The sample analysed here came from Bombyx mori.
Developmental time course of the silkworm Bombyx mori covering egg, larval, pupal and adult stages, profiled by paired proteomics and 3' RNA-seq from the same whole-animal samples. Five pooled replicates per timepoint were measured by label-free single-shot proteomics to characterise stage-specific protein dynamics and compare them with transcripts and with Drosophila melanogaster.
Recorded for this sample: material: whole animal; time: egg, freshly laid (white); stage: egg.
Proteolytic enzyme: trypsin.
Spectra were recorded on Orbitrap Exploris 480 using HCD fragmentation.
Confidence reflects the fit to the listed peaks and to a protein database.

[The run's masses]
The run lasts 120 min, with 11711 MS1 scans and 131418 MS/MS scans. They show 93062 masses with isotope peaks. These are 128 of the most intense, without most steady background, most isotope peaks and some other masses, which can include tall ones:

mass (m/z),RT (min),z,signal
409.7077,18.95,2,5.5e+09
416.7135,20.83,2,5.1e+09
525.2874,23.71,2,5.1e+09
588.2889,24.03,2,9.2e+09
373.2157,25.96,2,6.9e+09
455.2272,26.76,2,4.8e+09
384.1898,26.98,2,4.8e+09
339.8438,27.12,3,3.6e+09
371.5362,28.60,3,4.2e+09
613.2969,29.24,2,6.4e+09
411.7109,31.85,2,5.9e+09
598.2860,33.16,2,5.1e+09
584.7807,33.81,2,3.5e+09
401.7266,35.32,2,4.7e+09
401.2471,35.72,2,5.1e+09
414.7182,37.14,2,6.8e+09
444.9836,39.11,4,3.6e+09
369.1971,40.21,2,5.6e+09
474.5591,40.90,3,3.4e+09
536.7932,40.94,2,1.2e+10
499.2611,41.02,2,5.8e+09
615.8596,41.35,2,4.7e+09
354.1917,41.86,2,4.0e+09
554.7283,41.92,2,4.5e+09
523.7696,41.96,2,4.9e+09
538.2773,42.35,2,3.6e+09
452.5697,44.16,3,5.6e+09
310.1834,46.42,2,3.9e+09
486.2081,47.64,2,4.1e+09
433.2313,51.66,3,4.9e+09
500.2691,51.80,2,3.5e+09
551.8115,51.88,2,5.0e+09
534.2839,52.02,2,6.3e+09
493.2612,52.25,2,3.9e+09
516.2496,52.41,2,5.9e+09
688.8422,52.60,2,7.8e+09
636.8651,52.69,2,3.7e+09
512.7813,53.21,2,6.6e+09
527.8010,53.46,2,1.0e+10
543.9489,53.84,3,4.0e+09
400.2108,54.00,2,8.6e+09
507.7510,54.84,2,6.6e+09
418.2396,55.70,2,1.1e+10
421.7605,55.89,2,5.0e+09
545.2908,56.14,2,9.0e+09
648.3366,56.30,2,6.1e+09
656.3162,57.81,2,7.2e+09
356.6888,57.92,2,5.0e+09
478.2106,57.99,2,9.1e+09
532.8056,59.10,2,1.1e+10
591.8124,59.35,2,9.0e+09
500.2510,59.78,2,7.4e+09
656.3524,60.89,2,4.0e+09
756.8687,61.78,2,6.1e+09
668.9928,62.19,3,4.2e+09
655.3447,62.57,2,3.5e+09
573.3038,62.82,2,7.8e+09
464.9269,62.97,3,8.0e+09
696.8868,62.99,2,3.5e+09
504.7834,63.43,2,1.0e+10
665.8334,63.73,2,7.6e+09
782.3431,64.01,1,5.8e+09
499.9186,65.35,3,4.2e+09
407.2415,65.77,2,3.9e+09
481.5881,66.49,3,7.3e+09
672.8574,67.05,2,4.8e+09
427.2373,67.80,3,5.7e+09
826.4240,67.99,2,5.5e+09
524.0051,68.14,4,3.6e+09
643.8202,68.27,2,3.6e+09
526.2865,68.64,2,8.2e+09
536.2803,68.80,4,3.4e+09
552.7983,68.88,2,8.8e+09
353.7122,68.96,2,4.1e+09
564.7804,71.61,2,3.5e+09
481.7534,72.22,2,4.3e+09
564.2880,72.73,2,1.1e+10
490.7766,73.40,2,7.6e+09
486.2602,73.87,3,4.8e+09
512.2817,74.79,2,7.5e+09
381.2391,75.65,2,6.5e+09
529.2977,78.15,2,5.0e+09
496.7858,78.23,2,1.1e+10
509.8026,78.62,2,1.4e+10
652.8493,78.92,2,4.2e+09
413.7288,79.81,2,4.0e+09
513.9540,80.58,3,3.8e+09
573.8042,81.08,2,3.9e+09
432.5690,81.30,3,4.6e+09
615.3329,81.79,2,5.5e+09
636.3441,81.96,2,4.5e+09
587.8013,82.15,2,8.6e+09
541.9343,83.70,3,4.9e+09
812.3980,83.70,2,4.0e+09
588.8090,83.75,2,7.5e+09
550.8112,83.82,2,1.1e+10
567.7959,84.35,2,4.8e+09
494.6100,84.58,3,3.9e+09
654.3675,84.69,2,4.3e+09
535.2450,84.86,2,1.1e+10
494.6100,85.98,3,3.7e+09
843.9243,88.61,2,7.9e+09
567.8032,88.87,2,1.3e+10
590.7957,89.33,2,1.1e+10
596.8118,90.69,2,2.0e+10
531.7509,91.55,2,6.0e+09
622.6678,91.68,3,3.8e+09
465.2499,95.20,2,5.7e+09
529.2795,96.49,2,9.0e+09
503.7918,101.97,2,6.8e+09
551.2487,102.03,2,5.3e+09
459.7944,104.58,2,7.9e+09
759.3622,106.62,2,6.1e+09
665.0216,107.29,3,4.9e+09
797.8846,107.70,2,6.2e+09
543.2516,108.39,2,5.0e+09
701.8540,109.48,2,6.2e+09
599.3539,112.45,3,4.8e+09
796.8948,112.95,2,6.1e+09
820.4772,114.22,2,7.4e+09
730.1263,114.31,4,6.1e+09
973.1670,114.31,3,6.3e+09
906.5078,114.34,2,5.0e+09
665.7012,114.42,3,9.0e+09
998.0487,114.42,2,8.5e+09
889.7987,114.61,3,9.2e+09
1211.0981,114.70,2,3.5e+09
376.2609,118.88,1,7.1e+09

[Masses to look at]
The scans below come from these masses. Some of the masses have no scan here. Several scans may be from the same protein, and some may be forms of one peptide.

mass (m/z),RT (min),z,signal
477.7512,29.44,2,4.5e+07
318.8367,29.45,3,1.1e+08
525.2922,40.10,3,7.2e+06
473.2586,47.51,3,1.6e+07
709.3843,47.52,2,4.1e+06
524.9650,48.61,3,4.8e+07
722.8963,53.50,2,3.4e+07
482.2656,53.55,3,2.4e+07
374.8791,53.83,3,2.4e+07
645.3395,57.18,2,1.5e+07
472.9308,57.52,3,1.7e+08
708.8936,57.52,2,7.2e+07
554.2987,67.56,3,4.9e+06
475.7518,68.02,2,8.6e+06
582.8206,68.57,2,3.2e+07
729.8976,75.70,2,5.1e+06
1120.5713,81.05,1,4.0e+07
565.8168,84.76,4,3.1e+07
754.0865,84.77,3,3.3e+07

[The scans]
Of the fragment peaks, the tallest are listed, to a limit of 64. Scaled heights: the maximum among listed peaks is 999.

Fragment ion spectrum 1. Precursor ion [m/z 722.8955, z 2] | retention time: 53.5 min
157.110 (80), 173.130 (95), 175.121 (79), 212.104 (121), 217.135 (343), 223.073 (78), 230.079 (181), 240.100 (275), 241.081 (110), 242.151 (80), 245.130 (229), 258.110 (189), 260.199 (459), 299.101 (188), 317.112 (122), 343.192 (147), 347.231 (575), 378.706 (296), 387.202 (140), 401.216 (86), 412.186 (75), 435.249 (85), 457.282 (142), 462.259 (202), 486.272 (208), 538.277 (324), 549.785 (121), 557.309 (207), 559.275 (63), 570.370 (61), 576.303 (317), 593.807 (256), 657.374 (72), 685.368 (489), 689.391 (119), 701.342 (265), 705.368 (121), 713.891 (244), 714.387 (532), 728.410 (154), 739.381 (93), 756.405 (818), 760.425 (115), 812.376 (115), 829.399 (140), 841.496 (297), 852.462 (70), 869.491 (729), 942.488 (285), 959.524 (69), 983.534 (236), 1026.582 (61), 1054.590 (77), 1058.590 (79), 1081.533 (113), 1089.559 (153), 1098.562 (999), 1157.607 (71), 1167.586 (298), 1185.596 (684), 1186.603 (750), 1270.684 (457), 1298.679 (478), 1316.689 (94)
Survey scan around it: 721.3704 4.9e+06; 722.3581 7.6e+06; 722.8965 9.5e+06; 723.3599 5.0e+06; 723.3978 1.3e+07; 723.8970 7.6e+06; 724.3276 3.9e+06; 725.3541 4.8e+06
Leading candidate: RTEVAQAINDSLK
Match confidence: near certain
From: 3DE-3beta-reductase (101735876, A0A1B2G267)
Interpreted peaks:
157.110 80 unassigned
173.130 95 unassigned
175.121 79 unassigned
212.104 121 unassigned
217.135 343 unassigned
223.073 78 unassigned
230.079 181 int. ND
240.100 275 unassigned
241.081 110 unassigned
242.151 80 unassigned
245.130 229 unassigned
258.110 189 unassigned
260.199 459 y2
299.101 188 int. NDS-H2O
317.112 122 int. NDS
343.192 147 b6^2
347.231 575 y3
378.706 296 b7^2
387.202 140 b3
401.216 86 unassigned
412.186 75 unassigned
435.249 85 b8^2
457.282 142 unassigned
462.259 202 y4
486.272 208 b4
538.277 324 unassigned
549.785 121 b10^2
557.309 207 b5
559.275 63 y5-NH3
570.370 61 unassigned
576.303 317 y5
593.807 256 unassigned
657.374 72 a6
685.368 489 b6
689.391 119 y6
701.342 265 unassigned
705.368 121 unassigned
713.891 244 prec-H2O^2
714.387 532 prec-NH3^2
728.410 154 a7
739.381 93 b7-NH3
756.405 818 b7
760.425 115 y7
812.376 115 unassigned
829.399 140 unassigned
841.496 297 a8
852.462 70 b8-NH3
869.491 729 b8
942.488 285 y9-NH3
959.524 69 y9
983.534 236 b9
1026.582 61 unassigned
1054.590 77 unassigned
1058.590 79 y10
1081.533 113 b10-NH3
1089.559 153 unassigned
1098.562 999 b10
1157.607 71 a11
1167.586 298 b11-H2O
1185.596 684 b11
1186.603 750 b11 13C
1270.684 457 y12-H2O
1298.679 478 b12
1316.689 94 unassigned

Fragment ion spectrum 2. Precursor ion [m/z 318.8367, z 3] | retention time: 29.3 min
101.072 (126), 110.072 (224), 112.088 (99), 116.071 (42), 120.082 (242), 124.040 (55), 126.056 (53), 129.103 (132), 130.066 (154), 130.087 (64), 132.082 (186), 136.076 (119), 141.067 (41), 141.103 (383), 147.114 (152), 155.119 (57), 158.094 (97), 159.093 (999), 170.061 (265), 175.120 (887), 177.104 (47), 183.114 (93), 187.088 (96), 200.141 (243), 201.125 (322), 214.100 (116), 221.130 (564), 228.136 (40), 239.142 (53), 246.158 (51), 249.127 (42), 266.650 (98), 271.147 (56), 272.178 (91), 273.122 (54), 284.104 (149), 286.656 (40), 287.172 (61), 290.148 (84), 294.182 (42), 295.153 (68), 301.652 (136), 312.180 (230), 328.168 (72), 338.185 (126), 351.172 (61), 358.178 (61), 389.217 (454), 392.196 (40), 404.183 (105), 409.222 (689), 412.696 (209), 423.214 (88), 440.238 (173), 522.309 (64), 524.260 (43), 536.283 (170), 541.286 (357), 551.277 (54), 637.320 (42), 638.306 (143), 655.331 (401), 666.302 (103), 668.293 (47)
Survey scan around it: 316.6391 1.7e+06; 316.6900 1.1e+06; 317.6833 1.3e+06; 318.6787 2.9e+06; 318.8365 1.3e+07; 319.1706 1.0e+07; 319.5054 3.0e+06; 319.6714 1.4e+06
Leading candidate: LWNTQHR
Match confidence: near certain
From: 3DE-3beta-reductase (101735876, A0A1B2G267)
Interpreted peaks:
101.072 126 imm. Q
110.072 224 imm. H
112.088 99 imm. R-NH3
116.071 42 unassigned
120.082 242 unassigned
124.040 55 unassigned
126.056 53 unassigned
129.103 132 unassigned
130.066 154 unassigned
130.087 64 unassigned
132.082 186 unassigned
136.076 119 unassigned
141.067 41 unassigned
141.103 383 unassigned
147.114 152 unassigned
155.119 57 unassigned
158.094 97 y1-NH3
159.093 999 imm. W
170.061 265 unassigned
175.120 887 y1
177.104 47 unassigned
183.114 93 unassigned
187.088 96 unassigned
200.141 243 unassigned
201.125 322 unassigned
214.100 116 unassigned
221.130 564 unassigned
228.136 40 unassigned
239.142 53 unassigned
246.158 51 unassigned
249.127 42 unassigned
266.650 98 unassigned
271.147 56 y4^2
272.178 91 a2
273.122 54 unassigned
284.104 149 unassigned
286.656 40 unassigned
287.172 61 unassigned
290.148 84 unassigned
294.182 42 unassigned
295.153 68 y2-NH3
301.652 136 unassigned
312.180 230 y2
328.168 72 y5^2
338.185 126 unassigned
351.172 61 unassigned
358.178 61 unassigned
389.217 454 unassigned
392.196 40 unassigned
404.183 105 unassigned
409.222 689 unassigned
412.696 209 y6-NH3^2
423.214 88 y3-NH3
440.238 173 y3
522.309 64 unassigned
524.260 43 y4-NH3
536.283 170 unassigned
541.286 357 y4
551.277 54 unassigned
637.320 42 y5-H2O
638.306 143 y5-NH3
655.331 401 y5
666.302 103 unassigned
668.293 47 unassigned

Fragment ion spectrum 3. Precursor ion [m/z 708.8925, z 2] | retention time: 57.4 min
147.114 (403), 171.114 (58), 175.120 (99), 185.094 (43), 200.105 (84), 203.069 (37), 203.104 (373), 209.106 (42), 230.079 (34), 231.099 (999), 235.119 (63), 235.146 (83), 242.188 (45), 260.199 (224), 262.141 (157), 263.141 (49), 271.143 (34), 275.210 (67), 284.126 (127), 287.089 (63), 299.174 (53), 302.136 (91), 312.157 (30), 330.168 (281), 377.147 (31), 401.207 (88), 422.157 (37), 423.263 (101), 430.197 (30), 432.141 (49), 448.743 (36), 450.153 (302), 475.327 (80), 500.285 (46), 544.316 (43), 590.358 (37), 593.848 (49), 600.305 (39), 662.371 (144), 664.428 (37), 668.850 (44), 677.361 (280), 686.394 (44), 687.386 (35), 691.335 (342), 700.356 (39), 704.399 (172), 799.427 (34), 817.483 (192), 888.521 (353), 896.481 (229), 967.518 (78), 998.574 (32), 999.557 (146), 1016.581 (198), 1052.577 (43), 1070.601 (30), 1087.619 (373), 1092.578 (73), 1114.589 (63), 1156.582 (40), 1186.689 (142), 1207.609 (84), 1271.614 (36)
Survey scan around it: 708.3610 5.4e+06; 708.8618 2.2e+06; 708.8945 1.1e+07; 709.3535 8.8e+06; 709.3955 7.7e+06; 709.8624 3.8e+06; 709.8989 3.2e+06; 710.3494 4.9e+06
Leading candidate: TEVAQAINDSLKK
Match confidence: near certain
From: 3DE-3beta-reductase (101735876, A0A1B2G267)
Interpreted peaks:
147.114 403 y1
171.114 58 int. VA
175.120 99 unassigned
185.094 43 unassigned
200.105 84 int. AQ
203.069 37 unassigned
203.104 373 a2
209.106 42 unassigned
230.079 34 int. ND
231.099 999 b2
235.119 63 unassigned
235.146 83 unassigned
242.188 45 int. LK
260.199 224 unassigned
262.141 157 unassigned
263.141 49 unassigned
271.143 34 int. AQA
275.210 67 y2
284.126 127 unassigned
287.089 63 unassigned
299.174 53 int. VAQ
302.136 91 unassigned
312.157 30 b3-H2O
330.168 281 b3
377.147 31 unassigned
401.207 88 b4
422.157 37 unassigned
423.263 101 unassigned
430.197 30 int. INDS
432.141 49 unassigned
448.743 36 unassigned
450.153 302 unassigned
475.327 80 y4
500.285 46 y9-NH3^2
544.316 43 y10^2
590.358 37 y5
593.848 49 y11^2
600.305 39 b6
662.371 144 unassigned
664.428 37 unassigned
668.850 44 unassigned
677.361 280 unassigned
686.394 44 y6-H2O
687.386 35 unassigned
691.335 342 unassigned
700.356 39 unassigned
704.399 172 y6
799.427 34 unassigned
817.483 192 y7
888.521 353 y8
896.481 229 unassigned
967.518 78 unassigned
998.574 32 y9-H2O
999.557 146 y9-NH3
1016.581 198 y9
1052.577 43 unassigned
1070.601 30 y10-NH3
1087.619 373 y10
1092.578 73 unassigned
1114.589 63 unassigned
1156.582 40 unassigned
1186.689 142 y11
1207.609 84 unassigned
1271.614 36 unassigned
Apparently also in the isolation window: DSVFAPHPKFDR (2+), giving y1 175.120, b2 203.069, b3 302.136, y5 662.371, y6 799.427, y7 896.481, y8 967.518, y9 1114.589

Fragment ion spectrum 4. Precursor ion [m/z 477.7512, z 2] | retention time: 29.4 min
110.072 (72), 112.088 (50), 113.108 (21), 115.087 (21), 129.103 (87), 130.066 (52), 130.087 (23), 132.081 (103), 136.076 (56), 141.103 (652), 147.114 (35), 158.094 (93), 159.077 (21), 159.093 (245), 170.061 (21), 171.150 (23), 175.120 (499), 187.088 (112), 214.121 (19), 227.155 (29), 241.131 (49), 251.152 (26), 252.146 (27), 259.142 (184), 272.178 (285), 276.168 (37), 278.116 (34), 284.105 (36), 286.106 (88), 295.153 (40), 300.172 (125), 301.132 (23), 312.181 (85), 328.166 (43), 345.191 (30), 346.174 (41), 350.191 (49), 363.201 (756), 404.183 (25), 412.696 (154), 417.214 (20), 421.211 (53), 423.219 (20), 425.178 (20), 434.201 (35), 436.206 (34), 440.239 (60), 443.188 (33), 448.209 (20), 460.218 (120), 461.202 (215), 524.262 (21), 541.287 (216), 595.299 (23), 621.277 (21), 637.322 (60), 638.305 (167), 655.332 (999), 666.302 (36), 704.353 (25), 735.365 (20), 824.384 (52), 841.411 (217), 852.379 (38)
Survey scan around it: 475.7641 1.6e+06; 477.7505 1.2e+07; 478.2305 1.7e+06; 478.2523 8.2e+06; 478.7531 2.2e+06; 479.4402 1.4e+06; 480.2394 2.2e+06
Same neutral mass as scan 2, in a different charge state and at about the same time. Recurring here: that scan's y1, y2, y3, y4, y5 and y5^2.
Leading candidate: LWNTQHR
Match confidence: near certain
From: 3DE-3beta-reductase (101735876, A0A1B2G267)
Interpreted peaks:
110.072 72 imm. H
112.088 50 imm. R-NH3
113.108 21 unassigned
115.087 21 unassigned
129.103 87 unassigned
130.066 52 unassigned
130.087 23 unassigned
132.081 103 unassigned
136.076 56 unassigned
141.103 652 unassigned
147.114 35 unassigned
158.094 93 y1-NH3
159.077 21 unassigned
159.093 245 imm. W
170.061 21 unassigned
171.150 23 unassigned
175.120 499 y1
187.088 112 unassigned
214.121 19 unassigned
227.155 29 unassigned
241.131 49 unassigned
251.152 26 unassigned
252.146 27 unassigned
259.142 184 unassigned
272.178 285 a2
276.168 37 unassigned
278.116 34 unassigned
284.105 36 unassigned
286.106 88 unassigned
295.153 40 y2-NH3
300.172 125 b2
301.132 23 int. WN
312.181 85 y2
328.166 43 y5^2
345.191 30 unassigned
346.174 41 unassigned
350.191 49 unassigned
363.201 756 unassigned
404.183 25 unassigned
412.696 154 y6-NH3^2
417.214 20 unassigned
421.211 53 y6^2
423.219 20 unassigned
425.178 20 unassigned
434.201 35 unassigned
436.206 34 unassigned
440.239 60 y3
443.188 33 unassigned
448.209 20 unassigned
460.218 120 unassigned
461.202 215 unassigned
524.262 21 y4-NH3
541.287 216 y4
595.299 23 unassigned
621.277 21 unassigned
637.322 60 y5-H2O
638.305 167 y5-NH3
655.332 999 y5
666.302 36 unassigned
704.353 25 unassigned
735.365 20 unassigned
824.384 52 y6-NH3
841.411 217 y6
852.379 38 unassigned

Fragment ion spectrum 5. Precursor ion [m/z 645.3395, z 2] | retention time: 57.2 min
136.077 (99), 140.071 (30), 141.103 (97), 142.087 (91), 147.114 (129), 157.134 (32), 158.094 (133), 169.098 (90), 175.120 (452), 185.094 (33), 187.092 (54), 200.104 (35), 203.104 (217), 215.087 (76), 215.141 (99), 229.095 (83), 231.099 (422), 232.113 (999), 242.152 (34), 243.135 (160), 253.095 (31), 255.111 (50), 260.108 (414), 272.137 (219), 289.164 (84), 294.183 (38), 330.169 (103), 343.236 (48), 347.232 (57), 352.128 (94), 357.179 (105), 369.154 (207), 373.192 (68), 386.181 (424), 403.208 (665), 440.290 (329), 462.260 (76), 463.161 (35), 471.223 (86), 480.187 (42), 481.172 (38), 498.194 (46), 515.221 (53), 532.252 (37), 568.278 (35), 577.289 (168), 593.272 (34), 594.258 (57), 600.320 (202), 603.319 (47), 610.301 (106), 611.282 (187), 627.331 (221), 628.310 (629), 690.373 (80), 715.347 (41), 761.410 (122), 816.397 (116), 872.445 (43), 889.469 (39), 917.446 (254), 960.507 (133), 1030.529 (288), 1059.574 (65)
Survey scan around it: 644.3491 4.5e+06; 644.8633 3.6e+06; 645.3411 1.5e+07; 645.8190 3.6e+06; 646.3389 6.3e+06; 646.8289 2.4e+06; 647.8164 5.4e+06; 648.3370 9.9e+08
Relative to scan 3, this peptide measures about 127.11 Da lighter. The peaks in common include scan 3's b2, b3 and y1. Shifted by that mass: scan 3's y6 to 577.289 (y5 here), y7 to 690.373 (y6 here), y8 to 761.410 (y7 here), y9 to 889.469 (y8 here), y10 to 960.507 (y9 here).
Leading candidate: TEVAQAIN[Deamidated]DSLK
Match confidence: near certain
From: 3DE-3beta-reductase (101735876, A0A1B2G267)
Interpreted peaks:
136.077 99 unassigned
140.071 30 unassigned
141.103 97 unassigned
142.087 91 unassigned
147.114 129 y1
157.134 32 unassigned
158.094 133 unassigned
169.098 90 unassigned
175.120 452 unassigned
185.094 33 unassigned
187.092 54 unassigned
200.104 35 unassigned
203.104 217 a2
215.087 76 unassigned
215.141 99 unassigned
229.095 83 unassigned
231.099 422 b2
232.113 999 unassigned
242.152 34 unassigned
243.135 160 unassigned
253.095 31 unassigned
255.111 50 unassigned
260.108 414 unassigned
272.137 219 unassigned
289.164 84 unassigned
294.183 38 unassigned
330.169 103 b3
343.236 48 unassigned
347.232 57 y3
352.128 94 unassigned
357.179 105 unassigned
369.154 207 unassigned
373.192 68 unassigned
386.181 424 unassigned
403.208 665 unassigned
440.290 329 unassigned
462.260 76 y4
463.161 35 unassigned
471.223 86 unassigned
480.187 42 unassigned
481.172 38 unassigned
498.194 46 unassigned
515.221 53 unassigned
532.252 37 unassigned
568.278 35 unassigned
577.289 168 y5
593.272 34 unassigned
594.258 57 unassigned
600.320 202 unassigned
603.319 47 unassigned
610.301 106 unassigned
611.282 187 unassigned
627.331 221 unassigned
628.310 629 unassigned
690.373 80 y6
715.347 41 unassigned
761.410 122 y7
816.397 116 unassigned
872.445 43 y8-NH3
889.469 39 y8
917.446 254 unassigned
960.507 133 y9
1030.529 288 unassigned
1059.574 65 y10

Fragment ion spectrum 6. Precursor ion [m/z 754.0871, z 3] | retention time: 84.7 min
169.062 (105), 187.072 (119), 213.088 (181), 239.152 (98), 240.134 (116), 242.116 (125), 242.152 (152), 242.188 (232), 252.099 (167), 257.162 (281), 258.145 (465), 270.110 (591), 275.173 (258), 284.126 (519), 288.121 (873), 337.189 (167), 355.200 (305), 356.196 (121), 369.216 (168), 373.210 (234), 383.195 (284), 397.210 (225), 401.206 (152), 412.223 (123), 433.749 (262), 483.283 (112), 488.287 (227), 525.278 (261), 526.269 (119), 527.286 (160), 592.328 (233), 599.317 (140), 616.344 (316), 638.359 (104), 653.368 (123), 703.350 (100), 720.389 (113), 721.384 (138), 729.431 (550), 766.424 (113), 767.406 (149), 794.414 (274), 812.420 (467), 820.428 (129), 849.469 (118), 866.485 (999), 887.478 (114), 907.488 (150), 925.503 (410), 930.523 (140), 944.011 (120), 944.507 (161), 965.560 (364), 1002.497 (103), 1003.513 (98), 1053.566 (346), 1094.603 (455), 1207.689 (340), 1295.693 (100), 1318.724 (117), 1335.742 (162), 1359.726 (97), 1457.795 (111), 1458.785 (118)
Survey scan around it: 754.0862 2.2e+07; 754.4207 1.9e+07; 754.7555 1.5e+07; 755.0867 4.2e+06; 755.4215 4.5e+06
Leading candidate: EGTIKPDAIQIEVHLQNVQK
Match confidence: near certain
From: 3DE-3beta-reductase (101735876, A0A1B2G267)
Interpreted peaks:
169.062 105 b2-H2O
187.072 119 b2
213.088 181 int. PD
239.152 98 unassigned
240.134 116 unassigned
242.116 125 unassigned
242.152 152 int. IQ
242.188 232 int. IK
252.099 167 unassigned
257.162 281 y2-H2O
258.145 465 y2-NH3
270.110 591 b3-H2O
275.173 258 y2
284.126 519 int. PDA
288.121 873 b3
337.189 167 unassigned
355.200 305 unassigned
356.196 121 int. LQN
369.216 168 unassigned
373.210 234 a4
383.195 284 b4-H2O
397.210 225 int. PDAI
401.206 152 b4
412.223 123 int. KPDA
433.749 262 y7^2
483.283 112 y8^2
488.287 227 y4
525.278 261 unassigned
526.269 119 unassigned
527.286 160 b10^2
592.328 233 unassigned
599.317 140 y5-NH3
616.344 316 y5
638.359 104 int. PDAIQI
653.368 123 unassigned
703.350 100 unassigned
720.389 113 unassigned
721.384 138 unassigned
729.431 550 y6
766.424 113 unassigned
767.406 149 unassigned
794.414 274 b8-H2O
812.420 467 b8
820.428 129 unassigned
849.469 118 y7-NH3
866.485 999 y7
887.478 114 unassigned
907.488 150 b9-H2O
925.503 410 b9
930.523 140 y16^2
944.011 120 b17^2
944.507 161 b17^2 13C
965.560 364 y8
1002.497 103 unassigned
1003.513 98 unassigned
1053.566 346 b10
1094.603 455 y9
1207.689 340 y10
1295.693 100 b12
1318.724 117 y11-NH3
1335.742 162 y11
1359.726 97 unassigned
1457.795 111 unassigned
1458.785 118 unassigned

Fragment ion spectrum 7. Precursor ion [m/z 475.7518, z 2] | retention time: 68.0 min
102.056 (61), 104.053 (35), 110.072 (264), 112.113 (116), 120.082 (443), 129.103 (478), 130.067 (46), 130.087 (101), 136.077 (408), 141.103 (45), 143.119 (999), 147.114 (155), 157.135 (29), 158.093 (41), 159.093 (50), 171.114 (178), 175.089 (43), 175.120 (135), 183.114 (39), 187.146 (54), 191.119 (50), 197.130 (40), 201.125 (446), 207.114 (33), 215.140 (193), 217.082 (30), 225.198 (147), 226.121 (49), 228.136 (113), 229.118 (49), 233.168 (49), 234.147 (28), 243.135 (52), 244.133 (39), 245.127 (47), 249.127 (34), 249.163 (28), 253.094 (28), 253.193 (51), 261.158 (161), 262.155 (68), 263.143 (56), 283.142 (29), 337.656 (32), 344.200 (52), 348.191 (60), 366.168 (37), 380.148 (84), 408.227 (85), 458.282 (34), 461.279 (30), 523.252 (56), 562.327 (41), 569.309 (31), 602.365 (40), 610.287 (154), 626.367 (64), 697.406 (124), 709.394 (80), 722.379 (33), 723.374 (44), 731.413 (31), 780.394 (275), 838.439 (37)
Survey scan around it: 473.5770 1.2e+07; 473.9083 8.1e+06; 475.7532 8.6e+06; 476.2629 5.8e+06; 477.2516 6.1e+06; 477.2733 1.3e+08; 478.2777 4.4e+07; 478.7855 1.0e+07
Leading candidate: GIGLSN[Deamidated]FNK
Match confidence: near certain
From: 3DE-3beta-reductase (101735876, A0A1B2G267)
Interpreted peaks:
102.056 61 unassigned
104.053 35 unassigned
110.072 264 unassigned
112.113 116 unassigned
120.082 443 imm. F
129.103 478 y1-H2O
130.067 46 unassigned
130.087 101 y1-NH3
136.077 408 unassigned
141.103 45 unassigned
143.119 999 a2
147.114 155 y1
157.135 29 unassigned
158.093 41 unassigned
159.093 50 unassigned
171.114 178 b2
175.089 43 unassigned
175.120 135 unassigned
183.114 39 int. LS-H2O
187.146 54 unassigned
191.119 50 unassigned
197.130 40 unassigned
201.125 446 int. LS
207.114 33 unassigned
215.140 193 unassigned
217.082 30 unassigned
225.198 147 unassigned
226.121 49 unassigned
228.136 113 b3
229.118 49 unassigned
233.168 49 unassigned
234.147 28 unassigned
243.135 52 unassigned
244.133 39 y2-NH3
245.127 47 unassigned
249.127 34 unassigned
249.163 28 unassigned
253.094 28 unassigned
253.193 51 unassigned
261.158 161 y2
262.155 68 unassigned
263.143 56 unassigned
283.142 29 unassigned
337.656 32 unassigned
344.200 52 unassigned
348.191 60 unassigned
366.168 37 unassigned
380.148 84 unassigned
408.227 85 y3
458.282 34 unassigned
461.279 30 unassigned
523.252 56 y4
562.327 41 unassigned
569.309 31 unassigned
602.365 40 unassigned
610.287 154 y5
626.367 64 unassigned
697.406 124 unassigned
709.394 80 unassigned
722.379 33 unassigned
723.374 44 y6
731.413 31 unassigned
780.394 275 y7
838.439 37 unassigned

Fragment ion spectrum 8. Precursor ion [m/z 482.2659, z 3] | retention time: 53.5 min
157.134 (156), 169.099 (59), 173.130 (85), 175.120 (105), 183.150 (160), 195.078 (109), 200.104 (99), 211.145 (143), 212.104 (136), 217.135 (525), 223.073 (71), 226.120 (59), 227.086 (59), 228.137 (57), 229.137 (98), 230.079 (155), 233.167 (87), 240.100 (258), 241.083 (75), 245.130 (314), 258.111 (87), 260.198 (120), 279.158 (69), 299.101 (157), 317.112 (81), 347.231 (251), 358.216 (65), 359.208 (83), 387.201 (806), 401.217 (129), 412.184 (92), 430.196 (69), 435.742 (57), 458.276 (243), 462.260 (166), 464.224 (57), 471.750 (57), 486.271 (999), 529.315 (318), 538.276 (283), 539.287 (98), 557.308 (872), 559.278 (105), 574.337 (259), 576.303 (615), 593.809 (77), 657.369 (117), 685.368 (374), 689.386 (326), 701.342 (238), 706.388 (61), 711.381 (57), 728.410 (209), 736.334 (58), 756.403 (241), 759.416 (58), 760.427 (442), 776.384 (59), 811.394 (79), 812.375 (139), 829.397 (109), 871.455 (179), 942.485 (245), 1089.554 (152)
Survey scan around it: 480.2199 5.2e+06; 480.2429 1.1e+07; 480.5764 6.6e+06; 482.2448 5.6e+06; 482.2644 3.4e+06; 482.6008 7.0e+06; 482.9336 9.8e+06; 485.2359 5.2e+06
The same neutral mass as scan 1, in a different charge state and at about the same time. Recurring here: scan 1's b6, b7, y2, y3, y4, y5, y6 and y7.
Leading candidate: RTEVAQAINDSLK
Match confidence: near certain
From: 3DE-3beta-reductase (101735876, A0A1B2G267)
Interpreted peaks:
157.134 156 unassigned
169.099 59 unassigned
173.130 85 unassigned
175.120 105 unassigned
183.150 160 unassigned
195.078 109 unassigned
200.104 99 int. AQ
211.145 143 unassigned
212.104 136 unassigned
217.135 525 unassigned
223.073 71 unassigned
226.120 59 unassigned
227.086 59 unassigned
228.137 57 int. IN
229.137 98 unassigned
230.079 155 int. ND
233.167 87 unassigned
240.100 258 unassigned
241.083 75 unassigned
245.130 314 unassigned
258.111 87 unassigned
260.198 120 y2
279.158 69 b5^2
299.101 157 int. NDS-H2O
317.112 81 int. NDS
347.231 251 y3
358.216 65 unassigned
359.208 83 a3
387.201 806 b3
401.217 129 unassigned
412.184 92 unassigned
430.196 69 int. INDS
435.742 57 y8-H2O^2
458.276 243 a4
462.260 166 y4
464.224 57 unassigned
471.750 57 y9-NH3^2
486.271 999 b4
529.315 318 a5
538.276 283 unassigned
539.287 98 unassigned
557.308 872 b5
559.278 105 y5-NH3
574.337 259 unassigned
576.303 615 y5
593.809 77 unassigned
657.369 117 a6
685.368 374 b6
689.386 326 y6
701.342 238 unassigned
706.388 61 unassigned
711.381 57 unassigned
728.410 209 a7
736.334 58 unassigned
756.403 241 b7
759.416 58 unassigned
760.427 442 y7
776.384 59 unassigned
811.394 79 unassigned
812.375 139 unassigned
829.397 109 unassigned
871.455 179 y8-NH3
942.485 245 unassigned
1089.554 152 unassigned

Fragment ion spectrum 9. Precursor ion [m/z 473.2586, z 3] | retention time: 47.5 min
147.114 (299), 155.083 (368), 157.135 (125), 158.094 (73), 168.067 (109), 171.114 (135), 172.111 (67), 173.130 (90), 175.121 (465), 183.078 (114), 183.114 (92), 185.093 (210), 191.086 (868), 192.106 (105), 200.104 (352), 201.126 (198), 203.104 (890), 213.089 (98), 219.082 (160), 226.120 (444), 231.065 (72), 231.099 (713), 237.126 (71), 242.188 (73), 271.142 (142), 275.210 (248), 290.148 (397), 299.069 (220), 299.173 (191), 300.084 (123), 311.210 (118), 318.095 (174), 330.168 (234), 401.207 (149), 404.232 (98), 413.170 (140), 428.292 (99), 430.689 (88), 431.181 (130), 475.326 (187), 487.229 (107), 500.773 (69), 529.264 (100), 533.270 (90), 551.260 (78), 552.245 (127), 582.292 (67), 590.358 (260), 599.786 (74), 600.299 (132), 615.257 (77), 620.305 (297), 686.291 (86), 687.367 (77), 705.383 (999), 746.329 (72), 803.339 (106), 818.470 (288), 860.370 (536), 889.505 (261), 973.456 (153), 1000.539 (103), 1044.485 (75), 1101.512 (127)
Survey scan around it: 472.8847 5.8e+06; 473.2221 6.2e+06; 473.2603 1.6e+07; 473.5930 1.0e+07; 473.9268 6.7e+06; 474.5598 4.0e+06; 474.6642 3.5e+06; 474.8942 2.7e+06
Compared with scan 3, the neutral mass is about 0.98 Da heavier. Shared peaks include scan 3's b2, b3, b4, b6, y1, y2, y4 and y5. Moved by the same mass: scan 3's y6 to 705.383, y7 to 818.470, y8 to 889.505.
Leading candidate: TEVAQAIN[Deamidated]DSLKK
Match confidence: near certain
From: 3DE-3beta-reductase (101735876, A0A1B2G267)
Interpreted peaks:
147.114 299 y1
155.083 368 unassigned
157.135 125 unassigned
158.094 73 unassigned
168.067 109 unassigned
171.114 135 unassigned
172.111 67 unassigned
173.130 90 unassigned
175.121 465 unassigned
183.078 114 unassigned
183.114 92 unassigned
185.093 210 unassigned
191.086 868 unassigned
192.106 105 unassigned
200.104 352 unassigned
201.126 198 unassigned
203.104 890 a2
213.089 98 b2-H2O
219.082 160 unassigned
226.120 444 unassigned
231.065 72 unassigned
231.099 713 b2
237.126 71 unassigned
242.188 73 unassigned
271.142 142 int. AQA
275.210 248 y2
290.148 397 unassigned
299.069 220 unassigned
299.173 191 int. VAQ
300.084 123 int. N[Deamidated]DS-H2O
311.210 118 unassigned
318.095 174 int. N[Deamidated]DS
330.168 234 b3
401.207 149 b4
404.232 98 unassigned
413.170 140 unassigned
428.292 99 unassigned
430.689 88 unassigned
431.181 130 int. IN[Deamidated]DS
475.326 187 y4
487.229 107 unassigned
500.773 69 y9-NH3^2
529.264 100 b5
533.270 90 unassigned
551.260 78 unassigned
552.245 127 unassigned
582.292 67 b6-H2O
590.358 260 y5
599.786 74 unassigned
600.299 132 b6
615.257 77 unassigned
620.305 297 unassigned
686.291 86 unassigned
687.367 77 y6-H2O
705.383 999 y6
746.329 72 unassigned
803.339 106 unassigned
818.470 288 y7
860.370 536 unassigned
889.505 261 y8
973.456 153 unassigned
1000.539 103 y9-NH3
1044.485 75 unassigned
1101.512 127 unassigned

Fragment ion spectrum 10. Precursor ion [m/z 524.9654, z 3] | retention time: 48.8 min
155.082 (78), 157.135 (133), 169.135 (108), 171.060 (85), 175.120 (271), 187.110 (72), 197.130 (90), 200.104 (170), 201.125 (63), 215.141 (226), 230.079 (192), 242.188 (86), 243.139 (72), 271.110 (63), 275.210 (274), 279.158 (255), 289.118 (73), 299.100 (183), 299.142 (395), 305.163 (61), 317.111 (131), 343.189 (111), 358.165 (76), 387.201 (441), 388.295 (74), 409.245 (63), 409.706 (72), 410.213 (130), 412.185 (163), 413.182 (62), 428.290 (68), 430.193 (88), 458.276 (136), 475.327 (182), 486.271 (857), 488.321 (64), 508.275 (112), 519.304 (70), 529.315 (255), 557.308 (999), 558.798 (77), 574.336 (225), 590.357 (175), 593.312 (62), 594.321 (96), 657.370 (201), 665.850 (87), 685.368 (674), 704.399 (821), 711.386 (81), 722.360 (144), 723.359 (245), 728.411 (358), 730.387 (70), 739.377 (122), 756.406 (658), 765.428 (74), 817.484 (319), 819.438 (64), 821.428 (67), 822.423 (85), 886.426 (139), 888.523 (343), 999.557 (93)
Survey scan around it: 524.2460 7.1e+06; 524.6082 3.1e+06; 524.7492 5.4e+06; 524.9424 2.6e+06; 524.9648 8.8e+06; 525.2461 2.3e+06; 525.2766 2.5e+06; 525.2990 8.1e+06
Relative to scan 1, the neutral mass is about 128.10 Da heavier. The peaks in common include that scan's b3, b4, b5, b6, b6^2 and b7. Moved by the same mass: scan 1's y2 to 388.295 (y3 here), y3 to 475.327 (y4 here), y4 to 590.357 (y5 here), y5 to 704.399 (y6 here), y6 to 817.484 (y7 here).
Leading candidate: RTEVAQAINDSLKK
Match confidence: near certain
From: 3DE-3beta-reductase (101735876, A0A1B2G267)
Interpreted peaks:
155.082 78 unassigned
157.135 133 unassigned
169.135 108 unassigned
171.060 85 unassigned
175.120 271 unassigned
187.110 72 unassigned
197.130 90 unassigned
200.104 170 int. AQ
201.125 63 int. SL
215.141 226 unassigned
230.079 192 int. ND
242.188 86 int. LK
243.139 72 unassigned
271.110 63 unassigned
275.210 274 y2
279.158 255 b5^2
289.118 73 unassigned
299.100 183 int. NDS-H2O
299.142 395 unassigned
305.163 61 unassigned
317.111 131 int. NDS
343.189 111 b6^2
358.165 76 unassigned
387.201 441 b3
388.295 74 y3
409.245 63 y7^2
409.706 72 unassigned
410.213 130 unassigned
412.185 163 unassigned
413.182 62 unassigned
428.290 68 unassigned
430.193 88 int. INDS
458.276 136 a4
475.327 182 y4
486.271 857 b4
488.321 64 unassigned
508.275 112 unassigned
519.304 70 unassigned
529.315 255 a5
557.308 999 b5
558.798 77 unassigned
574.336 225 unassigned
590.357 175 y5
593.312 62 unassigned
594.321 96 unassigned
657.370 201 a6
665.850 87 unassigned
685.368 674 b6
704.399 821 y6
711.386 81 unassigned
722.360 144 unassigned
723.359 245 unassigned
728.411 358 a7
730.387 70 unassigned
739.377 122 b7-NH3
756.406 658 b7
765.428 74 unassigned
817.484 319 y7
819.438 64 unassigned
821.428 67 unassigned
822.423 85 unassigned
886.426 139 unassigned
888.523 343 y8
999.557 93 y9-NH3

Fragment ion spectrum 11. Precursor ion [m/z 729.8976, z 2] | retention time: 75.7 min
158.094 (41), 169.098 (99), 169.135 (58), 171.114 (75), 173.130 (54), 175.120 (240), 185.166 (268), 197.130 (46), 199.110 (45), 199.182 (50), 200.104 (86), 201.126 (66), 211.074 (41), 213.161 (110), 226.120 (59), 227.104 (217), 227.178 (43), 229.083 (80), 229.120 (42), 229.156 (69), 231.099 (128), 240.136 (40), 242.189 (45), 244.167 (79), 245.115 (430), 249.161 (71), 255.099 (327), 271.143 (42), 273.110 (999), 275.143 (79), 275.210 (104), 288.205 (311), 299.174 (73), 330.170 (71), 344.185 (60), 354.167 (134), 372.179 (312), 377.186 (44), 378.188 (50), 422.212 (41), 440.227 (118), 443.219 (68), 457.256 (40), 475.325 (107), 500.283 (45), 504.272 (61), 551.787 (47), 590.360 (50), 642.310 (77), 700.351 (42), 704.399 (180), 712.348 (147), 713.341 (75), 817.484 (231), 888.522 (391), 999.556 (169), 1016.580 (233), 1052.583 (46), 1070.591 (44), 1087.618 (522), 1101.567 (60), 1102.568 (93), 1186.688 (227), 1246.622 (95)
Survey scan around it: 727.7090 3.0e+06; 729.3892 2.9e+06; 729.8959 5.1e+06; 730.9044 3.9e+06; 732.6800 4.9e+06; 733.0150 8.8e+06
Compared with scan 3, the neutral mass is about 42.01 Da heavier. Recurring here: scan 3's y4, y5, y6, y7, y8, y9, y10 and y11. Moved by the same mass: that scan's b2 to 273.110, b3 to 372.179, b4 to 443.219, b6 to 642.310.
Leading candidate: [Acetyl]-TEVAQAINDSLKK
Match confidence: likely
From: 3DE-3beta-reductase (101735876, A0A1B2G267), if the peptide is right
Interpreted peaks:
158.094 41 unassigned
169.098 99 unassigned
169.135 58 unassigned
171.114 75 int. VA
173.130 54 int. SL-CO
175.120 240 unassigned
185.166 268 unassigned
197.130 46 unassigned
199.110 45 unassigned
199.182 50 unassigned
200.104 86 int. AQ
201.126 66 int. SL
211.074 41 unassigned
213.161 110 unassigned
226.120 59 unassigned
227.104 217 unassigned
227.178 43 unassigned
229.083 80 unassigned
229.120 42 int. EV
229.156 69 unassigned
231.099 128 unassigned
240.136 40 unassigned
242.189 45 int. LK
244.167 79 unassigned
245.115 430 a2
249.161 71 unassigned
255.099 327 b2-H2O
271.143 42 int. AQA
273.110 999 b2
275.143 79 unassigned
275.210 104 y2
288.205 311 unassigned
299.174 73 int. VAQ
330.170 71 unassigned
344.185 60 a3
354.167 134 b3-H2O
372.179 312 b3
377.186 44 unassigned
378.188 50 unassigned
422.212 41 unassigned
440.227 118 unassigned
443.219 68 b4
457.256 40 unassigned
475.325 107 y4
500.283 45 y9-NH3^2
504.272 61 unassigned
551.787 47 unassigned
590.360 50 y5
642.310 77 b6
700.351 42 unassigned
704.399 180 y6
712.348 147 unassigned
713.341 75 unassigned
817.484 231 y7
888.522 391 y8
999.556 169 y9-NH3
1016.580 233 y9
1052.583 46 unassigned
1070.591 44 y10-NH3
1087.618 522 y10
1101.567 60 unassigned
1102.568 93 unassigned
1186.688 227 y11
1246.622 95 unassigned

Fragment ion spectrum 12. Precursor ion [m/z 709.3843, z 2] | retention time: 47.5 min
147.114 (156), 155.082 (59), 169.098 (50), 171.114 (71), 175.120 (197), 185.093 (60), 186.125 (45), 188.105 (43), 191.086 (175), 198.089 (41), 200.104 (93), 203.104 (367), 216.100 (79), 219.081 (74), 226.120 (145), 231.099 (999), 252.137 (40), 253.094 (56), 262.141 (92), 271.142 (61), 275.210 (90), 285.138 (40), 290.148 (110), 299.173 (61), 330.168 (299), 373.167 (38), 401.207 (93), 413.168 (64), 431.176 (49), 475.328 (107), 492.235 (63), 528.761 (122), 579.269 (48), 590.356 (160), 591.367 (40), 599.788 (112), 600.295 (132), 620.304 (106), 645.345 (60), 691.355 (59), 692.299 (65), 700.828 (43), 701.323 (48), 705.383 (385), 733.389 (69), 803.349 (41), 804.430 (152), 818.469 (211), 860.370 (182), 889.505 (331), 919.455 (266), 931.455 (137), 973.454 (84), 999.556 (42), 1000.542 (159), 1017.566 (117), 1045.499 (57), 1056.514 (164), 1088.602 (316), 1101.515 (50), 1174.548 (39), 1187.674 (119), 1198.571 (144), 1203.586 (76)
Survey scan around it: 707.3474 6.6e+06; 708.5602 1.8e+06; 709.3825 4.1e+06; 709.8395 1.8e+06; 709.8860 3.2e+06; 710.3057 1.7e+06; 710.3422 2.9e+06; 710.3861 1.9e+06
The same neutral mass as scan 9, at another charge and at about the same time. Recurring here: scan 9's b4, y1, y2, y4, y5, y6, y7 and y8.
Leading candidate: TEVAQAIN[Deamidated]DSLKK
Match confidence: near certain
From: 3DE-3beta-reductase (101735876, A0A1B2G267)
Interpreted peaks:
147.114 156 y1
155.082 59 unassigned
169.098 50 unassigned
171.114 71 int. VA
175.120 197 unassigned
185.093 60 unassigned
186.125 45 unassigned
188.105 43 unassigned
191.086 175 unassigned
198.089 41 unassigned
200.104 93 int. AQ
203.104 367 a2
216.100 79 unassigned
219.081 74 unassigned
226.120 145 unassigned
231.099 999 b2
252.137 40 unassigned
253.094 56 unassigned
262.141 92 unassigned
271.142 61 int. AQA
275.210 90 y2
285.138 40 unassigned
290.148 110 unassigned
299.173 61 int. VAQ
330.168 299 b3
373.167 38 unassigned
401.207 93 b4
413.168 64 unassigned
431.176 49 unassigned
475.328 107 y4
492.235 63 unassigned
528.761 122 unassigned
579.269 48 unassigned
590.356 160 y5
591.367 40 unassigned
599.788 112 unassigned
600.295 132 unassigned
620.304 106 unassigned
645.345 60 unassigned
691.355 59 unassigned
692.299 65 unassigned
700.828 43 unassigned
701.323 48 unassigned
705.383 385 y6
733.389 69 unassigned
803.349 41 unassigned
804.430 152 unassigned
818.469 211 y7
860.370 182 unassigned
889.505 331 y8
919.455 266 unassigned
931.455 137 unassigned
973.454 84 unassigned
999.556 42 y9-H2O
1000.542 159 y9-NH3
1017.566 117 y9
1045.499 57 unassigned
1056.514 164 unassigned
1088.602 316 y10
1101.515 50 unassigned
1174.548 39 unassigned
1187.674 119 y11
1198.571 144 unassigned
1203.586 76 unassigned

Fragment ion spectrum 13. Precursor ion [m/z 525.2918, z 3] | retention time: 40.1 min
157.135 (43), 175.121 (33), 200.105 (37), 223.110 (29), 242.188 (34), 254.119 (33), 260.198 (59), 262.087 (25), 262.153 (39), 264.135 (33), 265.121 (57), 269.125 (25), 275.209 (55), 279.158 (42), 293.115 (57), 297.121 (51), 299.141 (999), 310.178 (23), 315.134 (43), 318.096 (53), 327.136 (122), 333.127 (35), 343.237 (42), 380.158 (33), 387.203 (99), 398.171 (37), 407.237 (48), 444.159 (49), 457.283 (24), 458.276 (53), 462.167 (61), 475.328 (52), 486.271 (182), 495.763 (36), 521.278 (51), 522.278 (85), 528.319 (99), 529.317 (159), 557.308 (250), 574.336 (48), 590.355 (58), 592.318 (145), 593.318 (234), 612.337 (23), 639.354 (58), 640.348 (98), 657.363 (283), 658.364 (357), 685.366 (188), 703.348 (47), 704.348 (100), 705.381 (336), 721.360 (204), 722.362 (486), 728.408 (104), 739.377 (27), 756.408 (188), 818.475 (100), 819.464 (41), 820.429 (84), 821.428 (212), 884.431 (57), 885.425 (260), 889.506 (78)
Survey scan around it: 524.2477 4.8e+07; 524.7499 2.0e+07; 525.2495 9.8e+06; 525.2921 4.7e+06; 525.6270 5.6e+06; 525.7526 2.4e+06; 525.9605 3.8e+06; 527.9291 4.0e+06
Against scan 10, the neutral mass is about 0.98 Da heavier. Recurring here: that scan's b4, b5, b5^2, b6, b7, y2, y4 and y5. Moved by the same mass: scan 10's y6 to 705.381, y7 to 818.475, y8 to 889.506.
Leading candidate: RTEVAQAIN[Deamidated]DSLKK
Match confidence: near certain
From: 3DE-3beta-reductase (101735876, A0A1B2G267)
Interpreted peaks:
157.135 43 unassigned
175.121 33 unassigned
200.105 37 unassigned
223.110 29 unassigned
242.188 34 unassigned
254.119 33 unassigned
260.198 59 unassigned
262.087 25 unassigned
262.153 39 unassigned
264.135 33 unassigned
265.121 57 unassigned
269.125 25 unassigned
275.209 55 y2
279.158 42 b5^2
293.115 57 unassigned
297.121 51 unassigned
299.141 999 unassigned
310.178 23 unassigned
315.134 43 unassigned
318.096 53 int. N[Deamidated]DS
327.136 122 unassigned
333.127 35 unassigned
343.237 42 unassigned
380.158 33 unassigned
387.203 99 b3
398.171 37 unassigned
407.237 48 unassigned
444.159 49 unassigned
457.283 24 unassigned
458.276 53 a4
462.167 61 unassigned
475.328 52 y4
486.271 182 b4
495.763 36 unassigned
521.278 51 unassigned
522.278 85 unassigned
528.319 99 unassigned
529.317 159 a5
557.308 250 b5
574.336 48 unassigned
590.355 58 y5
592.318 145 unassigned
593.318 234 unassigned
612.337 23 unassigned
639.354 58 unassigned
640.348 98 unassigned
657.363 283 unassigned
658.364 357 unassigned
685.366 188 b6
703.348 47 unassigned
704.348 100 unassigned
705.381 336 y6
721.360 204 unassigned
722.362 486 unassigned
728.408 104 a7
739.377 27 b7-NH3
756.408 188 b7
818.475 100 y7
819.464 41 unassigned
820.429 84 unassigned
821.428 212 unassigned
884.431 57 unassigned
885.425 260 unassigned
889.506 78 y8

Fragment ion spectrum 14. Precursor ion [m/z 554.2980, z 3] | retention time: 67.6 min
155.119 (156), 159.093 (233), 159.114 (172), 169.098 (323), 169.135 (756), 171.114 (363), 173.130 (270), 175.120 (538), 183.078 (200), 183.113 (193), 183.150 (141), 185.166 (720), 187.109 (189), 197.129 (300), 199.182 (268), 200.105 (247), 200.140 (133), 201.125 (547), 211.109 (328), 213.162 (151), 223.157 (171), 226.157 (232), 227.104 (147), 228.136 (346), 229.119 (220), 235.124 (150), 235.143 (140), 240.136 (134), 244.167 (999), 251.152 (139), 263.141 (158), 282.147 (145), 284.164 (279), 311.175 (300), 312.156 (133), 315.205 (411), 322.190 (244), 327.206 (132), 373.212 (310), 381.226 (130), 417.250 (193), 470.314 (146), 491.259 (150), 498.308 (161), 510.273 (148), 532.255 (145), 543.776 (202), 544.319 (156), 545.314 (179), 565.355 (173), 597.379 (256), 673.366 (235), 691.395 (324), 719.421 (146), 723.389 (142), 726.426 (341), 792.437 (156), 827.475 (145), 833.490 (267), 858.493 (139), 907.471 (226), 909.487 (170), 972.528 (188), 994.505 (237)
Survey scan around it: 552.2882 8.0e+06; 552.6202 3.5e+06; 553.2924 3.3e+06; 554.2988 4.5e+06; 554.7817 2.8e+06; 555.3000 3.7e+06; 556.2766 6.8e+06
Leading candidate: GIGLSNFNK[Carbamidomethyl]QQLER
Match confidence: toss-up
From: 3DE-3beta-reductase (101735876, A0A1B2G267), if the peptide is right
Interpreted peaks:
155.119 156 unassigned
159.093 233 unassigned
159.114 172 unassigned
169.098 323 unassigned
169.135 756 unassigned
171.114 363 b2
173.130 270 unassigned
175.120 538 y1
183.078 200 unassigned
183.113 193 unassigned
183.150 141 unassigned
185.166 720 unassigned
187.109 189 unassigned
197.129 300 unassigned
199.182 268 unassigned
200.105 247 unassigned
200.140 133 a3
201.125 547 unassigned
211.109 328 unassigned
213.162 151 unassigned
223.157 171 unassigned
226.157 232 unassigned
227.104 147 unassigned
228.136 346 b3
229.119 220 unassigned
235.124 150 unassigned
235.143 140 unassigned
240.136 134 unassigned
244.167 999 unassigned
251.152 139 unassigned
263.141 158 unassigned
282.147 145 unassigned
284.164 279 unassigned
311.175 300 unassigned
312.156 133 unassigned
315.205 411 unassigned
322.190 244 unassigned
327.206 132 unassigned
373.212 310 unassigned
381.226 130 unassigned
417.250 193 y3
470.314 146 unassigned
491.259 150 unassigned
498.308 161 unassigned
510.273 148 unassigned
532.255 145 unassigned
543.776 202 unassigned
544.319 156 unassigned
545.314 179 y4
565.355 173 unassigned
597.379 256 unassigned
673.366 235 y5
691.395 324 unassigned
719.421 146 unassigned
723.389 142 unassigned
726.426 341 unassigned
792.437 156 unassigned
827.475 145 unassigned
833.490 267 unassigned
858.493 139 y6
907.471 226 unassigned
909.487 170 unassigned
972.528 188 y7
994.505 237 unassigned

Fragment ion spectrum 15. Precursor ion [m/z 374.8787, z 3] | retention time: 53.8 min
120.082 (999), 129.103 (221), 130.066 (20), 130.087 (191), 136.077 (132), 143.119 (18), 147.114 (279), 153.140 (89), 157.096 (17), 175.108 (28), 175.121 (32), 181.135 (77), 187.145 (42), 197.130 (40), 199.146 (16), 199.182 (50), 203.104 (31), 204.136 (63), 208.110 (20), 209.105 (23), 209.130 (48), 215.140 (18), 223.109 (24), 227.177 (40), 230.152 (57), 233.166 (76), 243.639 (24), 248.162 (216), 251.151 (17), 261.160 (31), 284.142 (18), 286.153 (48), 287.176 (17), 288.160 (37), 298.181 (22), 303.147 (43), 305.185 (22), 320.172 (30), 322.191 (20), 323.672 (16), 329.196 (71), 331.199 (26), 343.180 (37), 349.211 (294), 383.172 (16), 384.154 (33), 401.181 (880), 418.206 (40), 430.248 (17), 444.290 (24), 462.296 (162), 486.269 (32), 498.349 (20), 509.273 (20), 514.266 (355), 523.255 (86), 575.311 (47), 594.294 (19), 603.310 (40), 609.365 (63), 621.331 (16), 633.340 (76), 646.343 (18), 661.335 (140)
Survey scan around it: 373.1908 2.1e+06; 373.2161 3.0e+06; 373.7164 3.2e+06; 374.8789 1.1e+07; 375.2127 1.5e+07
Leading candidate: REDIFITTK
Match confidence: very likely
Runners-up: REDLFITTK (long shot)
Leucine and isoleucine cannot be told apart here.
From: 3DE-3beta-reductase (101735876, A0A1B2G267)
Interpreted peaks (top candidate):
120.082 999 imm. F
129.103 221 y1-H2O
130.066 20 unassigned
130.087 191 y1-NH3
136.077 132 unassigned
143.119 18 unassigned
147.114 279 y1
153.140 89 unassigned
157.096 17 unassigned
175.108 28 y3^2
175.121 32 unassigned
181.135 77 unassigned
187.145 42 int. IT-CO
197.130 40 int. IT-H2O
199.146 16 unassigned
199.182 50 unassigned
203.104 31 int. TT
204.136 63 unassigned
208.110 20 unassigned
209.105 23 unassigned
209.130 48 unassigned
215.140 18 int. IT
223.109 24 unassigned
227.177 40 unassigned
230.152 57 y2-H2O
233.166 76 int. IF-CO
243.639 24 unassigned
248.162 216 y2
251.151 17 unassigned
261.160 31 int. IF
284.142 18 unassigned
286.153 48 b2
287.176 17 unassigned
288.160 37 unassigned
298.181 22 unassigned
303.147 43 unassigned
305.185 22 y5^2
320.172 30 unassigned
322.191 20 unassigned
323.672 16 unassigned
329.196 71 unassigned
331.199 26 y3-H2O
343.180 37 unassigned
349.211 294 y3
383.172 16 b3-H2O
384.154 33 b3-NH3
401.181 880 b3
418.206 40 unassigned
430.248 17 unassigned
444.290 24 unassigned
462.296 162 y4
486.269 32 a4
498.349 20 unassigned
509.273 20 unassigned
514.266 355 b4
523.255 86 unassigned
575.311 47 unassigned
594.294 19 unassigned
603.310 40 unassigned
609.365 63 y5
621.331 16 unassigned
633.340 76 a5
646.343 18 unassigned
661.335 140 b5

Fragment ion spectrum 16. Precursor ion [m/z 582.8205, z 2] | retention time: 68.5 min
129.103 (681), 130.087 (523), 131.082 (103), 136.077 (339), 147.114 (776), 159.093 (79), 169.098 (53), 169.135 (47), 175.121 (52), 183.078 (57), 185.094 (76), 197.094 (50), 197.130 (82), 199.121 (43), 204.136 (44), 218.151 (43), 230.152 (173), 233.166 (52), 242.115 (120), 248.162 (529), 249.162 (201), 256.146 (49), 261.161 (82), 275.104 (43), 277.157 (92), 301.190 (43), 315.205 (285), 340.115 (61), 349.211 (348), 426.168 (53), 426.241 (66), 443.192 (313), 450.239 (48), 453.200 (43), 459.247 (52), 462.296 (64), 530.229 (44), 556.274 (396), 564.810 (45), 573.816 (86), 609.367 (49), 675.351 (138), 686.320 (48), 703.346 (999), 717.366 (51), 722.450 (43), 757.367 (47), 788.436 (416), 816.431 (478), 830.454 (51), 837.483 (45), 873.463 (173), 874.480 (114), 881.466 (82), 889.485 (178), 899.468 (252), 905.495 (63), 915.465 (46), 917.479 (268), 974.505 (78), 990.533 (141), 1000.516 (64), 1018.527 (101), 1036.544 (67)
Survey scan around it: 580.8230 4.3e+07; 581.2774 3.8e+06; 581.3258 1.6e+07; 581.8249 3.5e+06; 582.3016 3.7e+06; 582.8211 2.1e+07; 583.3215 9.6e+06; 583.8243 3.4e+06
Compared with scan 15, this peptide measures about 42.01 Da heavier. Recurring here: that scan's y1, y2, y3, y4 and y5. Moved by the same mass: scan 15's b3 to 443.192, b4 to 556.274, b5 to 703.346.
Leading candidate: [Acetyl]-REDIFITTK
Match confidence: very likely
From: 3DE-3beta-reductase (101735876, A0A1B2G267)
Interpreted peaks:
129.103 681 y1-H2O
130.087 523 y1-NH3
131.082 103 unassigned
136.077 339 unassigned
147.114 776 y1
159.093 79 unassigned
169.098 53 unassigned
169.135 47 unassigned
175.121 52 unassigned
183.078 57 unassigned
185.094 76 unassigned
197.094 50 unassigned
197.130 82 unassigned
199.121 43 b1
204.136 44 unassigned
218.151 43 unassigned
230.152 173 y2-H2O
233.166 52 int. IF-CO
242.115 120 unassigned
248.162 529 y2
249.162 201 unassigned
256.146 49 unassigned
261.161 82 int. IF
275.104 43 unassigned
277.157 92 unassigned
301.190 43 unassigned
315.205 285 unassigned
340.115 61 unassigned
349.211 348 y3
426.168 53 b3-NH3
426.241 66 unassigned
443.192 313 b3
450.239 48 b7-H2O^2
453.200 43 unassigned
459.247 52 b7^2
462.296 64 y4
530.229 44 unassigned
556.274 396 b4
564.810 45 unassigned
573.816 86 prec-H2O^2
609.367 49 y5
675.351 138 a5
686.320 48 b5-NH3
703.346 999 b5
717.366 51 unassigned
722.450 43 y6
757.367 47 unassigned
788.436 416 a6
816.431 478 b6
830.454 51 unassigned
837.483 45 y7
873.463 173 unassigned
874.480 114 unassigned
881.466 82 unassigned
889.485 178 a7
899.468 252 b7-H2O
905.495 63 unassigned
915.465 46 unassigned
917.479 268 b7
974.505 78 unassigned
990.533 141 a8
1000.516 64 b8-H2O
1018.527 101 b8
1036.544 67 unassigned

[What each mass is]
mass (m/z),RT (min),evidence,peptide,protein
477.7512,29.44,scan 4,LWNTQHR,3DE-3beta-reductase (A0A1B2G267)
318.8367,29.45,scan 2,LWNTQHR,3DE-3beta-reductase (A0A1B2G267)
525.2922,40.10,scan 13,RTEVAQAIN[Deamidated]DSLKK,3DE-3beta-reductase (A0A1B2G267)
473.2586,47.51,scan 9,TEVAQAIN[Deamidated]DSLKK,3DE-3beta-reductase (A0A1B2G267)
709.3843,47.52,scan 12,TEVAQAIN[Deamidated]DSLKK,3DE-3beta-reductase (A0A1B2G267)
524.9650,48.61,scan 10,RTEVAQAINDSLKK,3DE-3beta-reductase (A0A1B2G267)
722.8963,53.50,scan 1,RTEVAQAINDSLK,3DE-3beta-reductase (A0A1B2G267)
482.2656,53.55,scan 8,RTEVAQAINDSLK,3DE-3beta-reductase (A0A1B2G267)
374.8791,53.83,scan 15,REDIFITTK,3DE-3beta-reductase (A0A1B2G267)
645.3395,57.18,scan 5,TEVAQAIN[Deamidated]DSLK,3DE-3beta-reductase (A0A1B2G267)
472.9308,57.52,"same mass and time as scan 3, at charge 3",TEVAQAINDSLKK,3DE-3beta-reductase (A0A1B2G267)
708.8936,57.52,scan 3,TEVAQAINDSLKK,3DE-3beta-reductase (A0A1B2G267)
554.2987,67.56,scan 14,GIGLSNFNK[Carbamidomethyl]QQLER (only a guess),"3DE-3beta-reductase (A0A1B2G267), if the peptide is right"
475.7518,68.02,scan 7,GIGLSN[Deamidated]FNK,3DE-3beta-reductase (A0A1B2G267)
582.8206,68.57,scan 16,[Acetyl]-REDIFITTK,3DE-3beta-reductase (A0A1B2G267)
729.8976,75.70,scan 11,[Acetyl]-TEVAQAINDSLKK (uncertain),"3DE-3beta-reductase (A0A1B2G267), if the peptide is right"
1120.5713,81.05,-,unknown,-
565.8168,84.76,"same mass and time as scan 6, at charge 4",EGTIKPDAIQIEVHLQNVQK,3DE-3beta-reductase (A0A1B2G267)
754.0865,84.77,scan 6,EGTIKPDAIQIEVHLQNVQK,3DE-3beta-reductase (A0A1B2G267)

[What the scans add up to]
- Scans 1, 2, 3, 4, 5, 6, 7, 8, 9, 10, 12, 13, 15 and 16: 8 peptides of 3DE-3beta-reductase (101735876, A0A1B2G267). These scans cover residues 100-129, 175-183 and 192-211 of its 343 residues. Scans 11 and 14 may belong here too.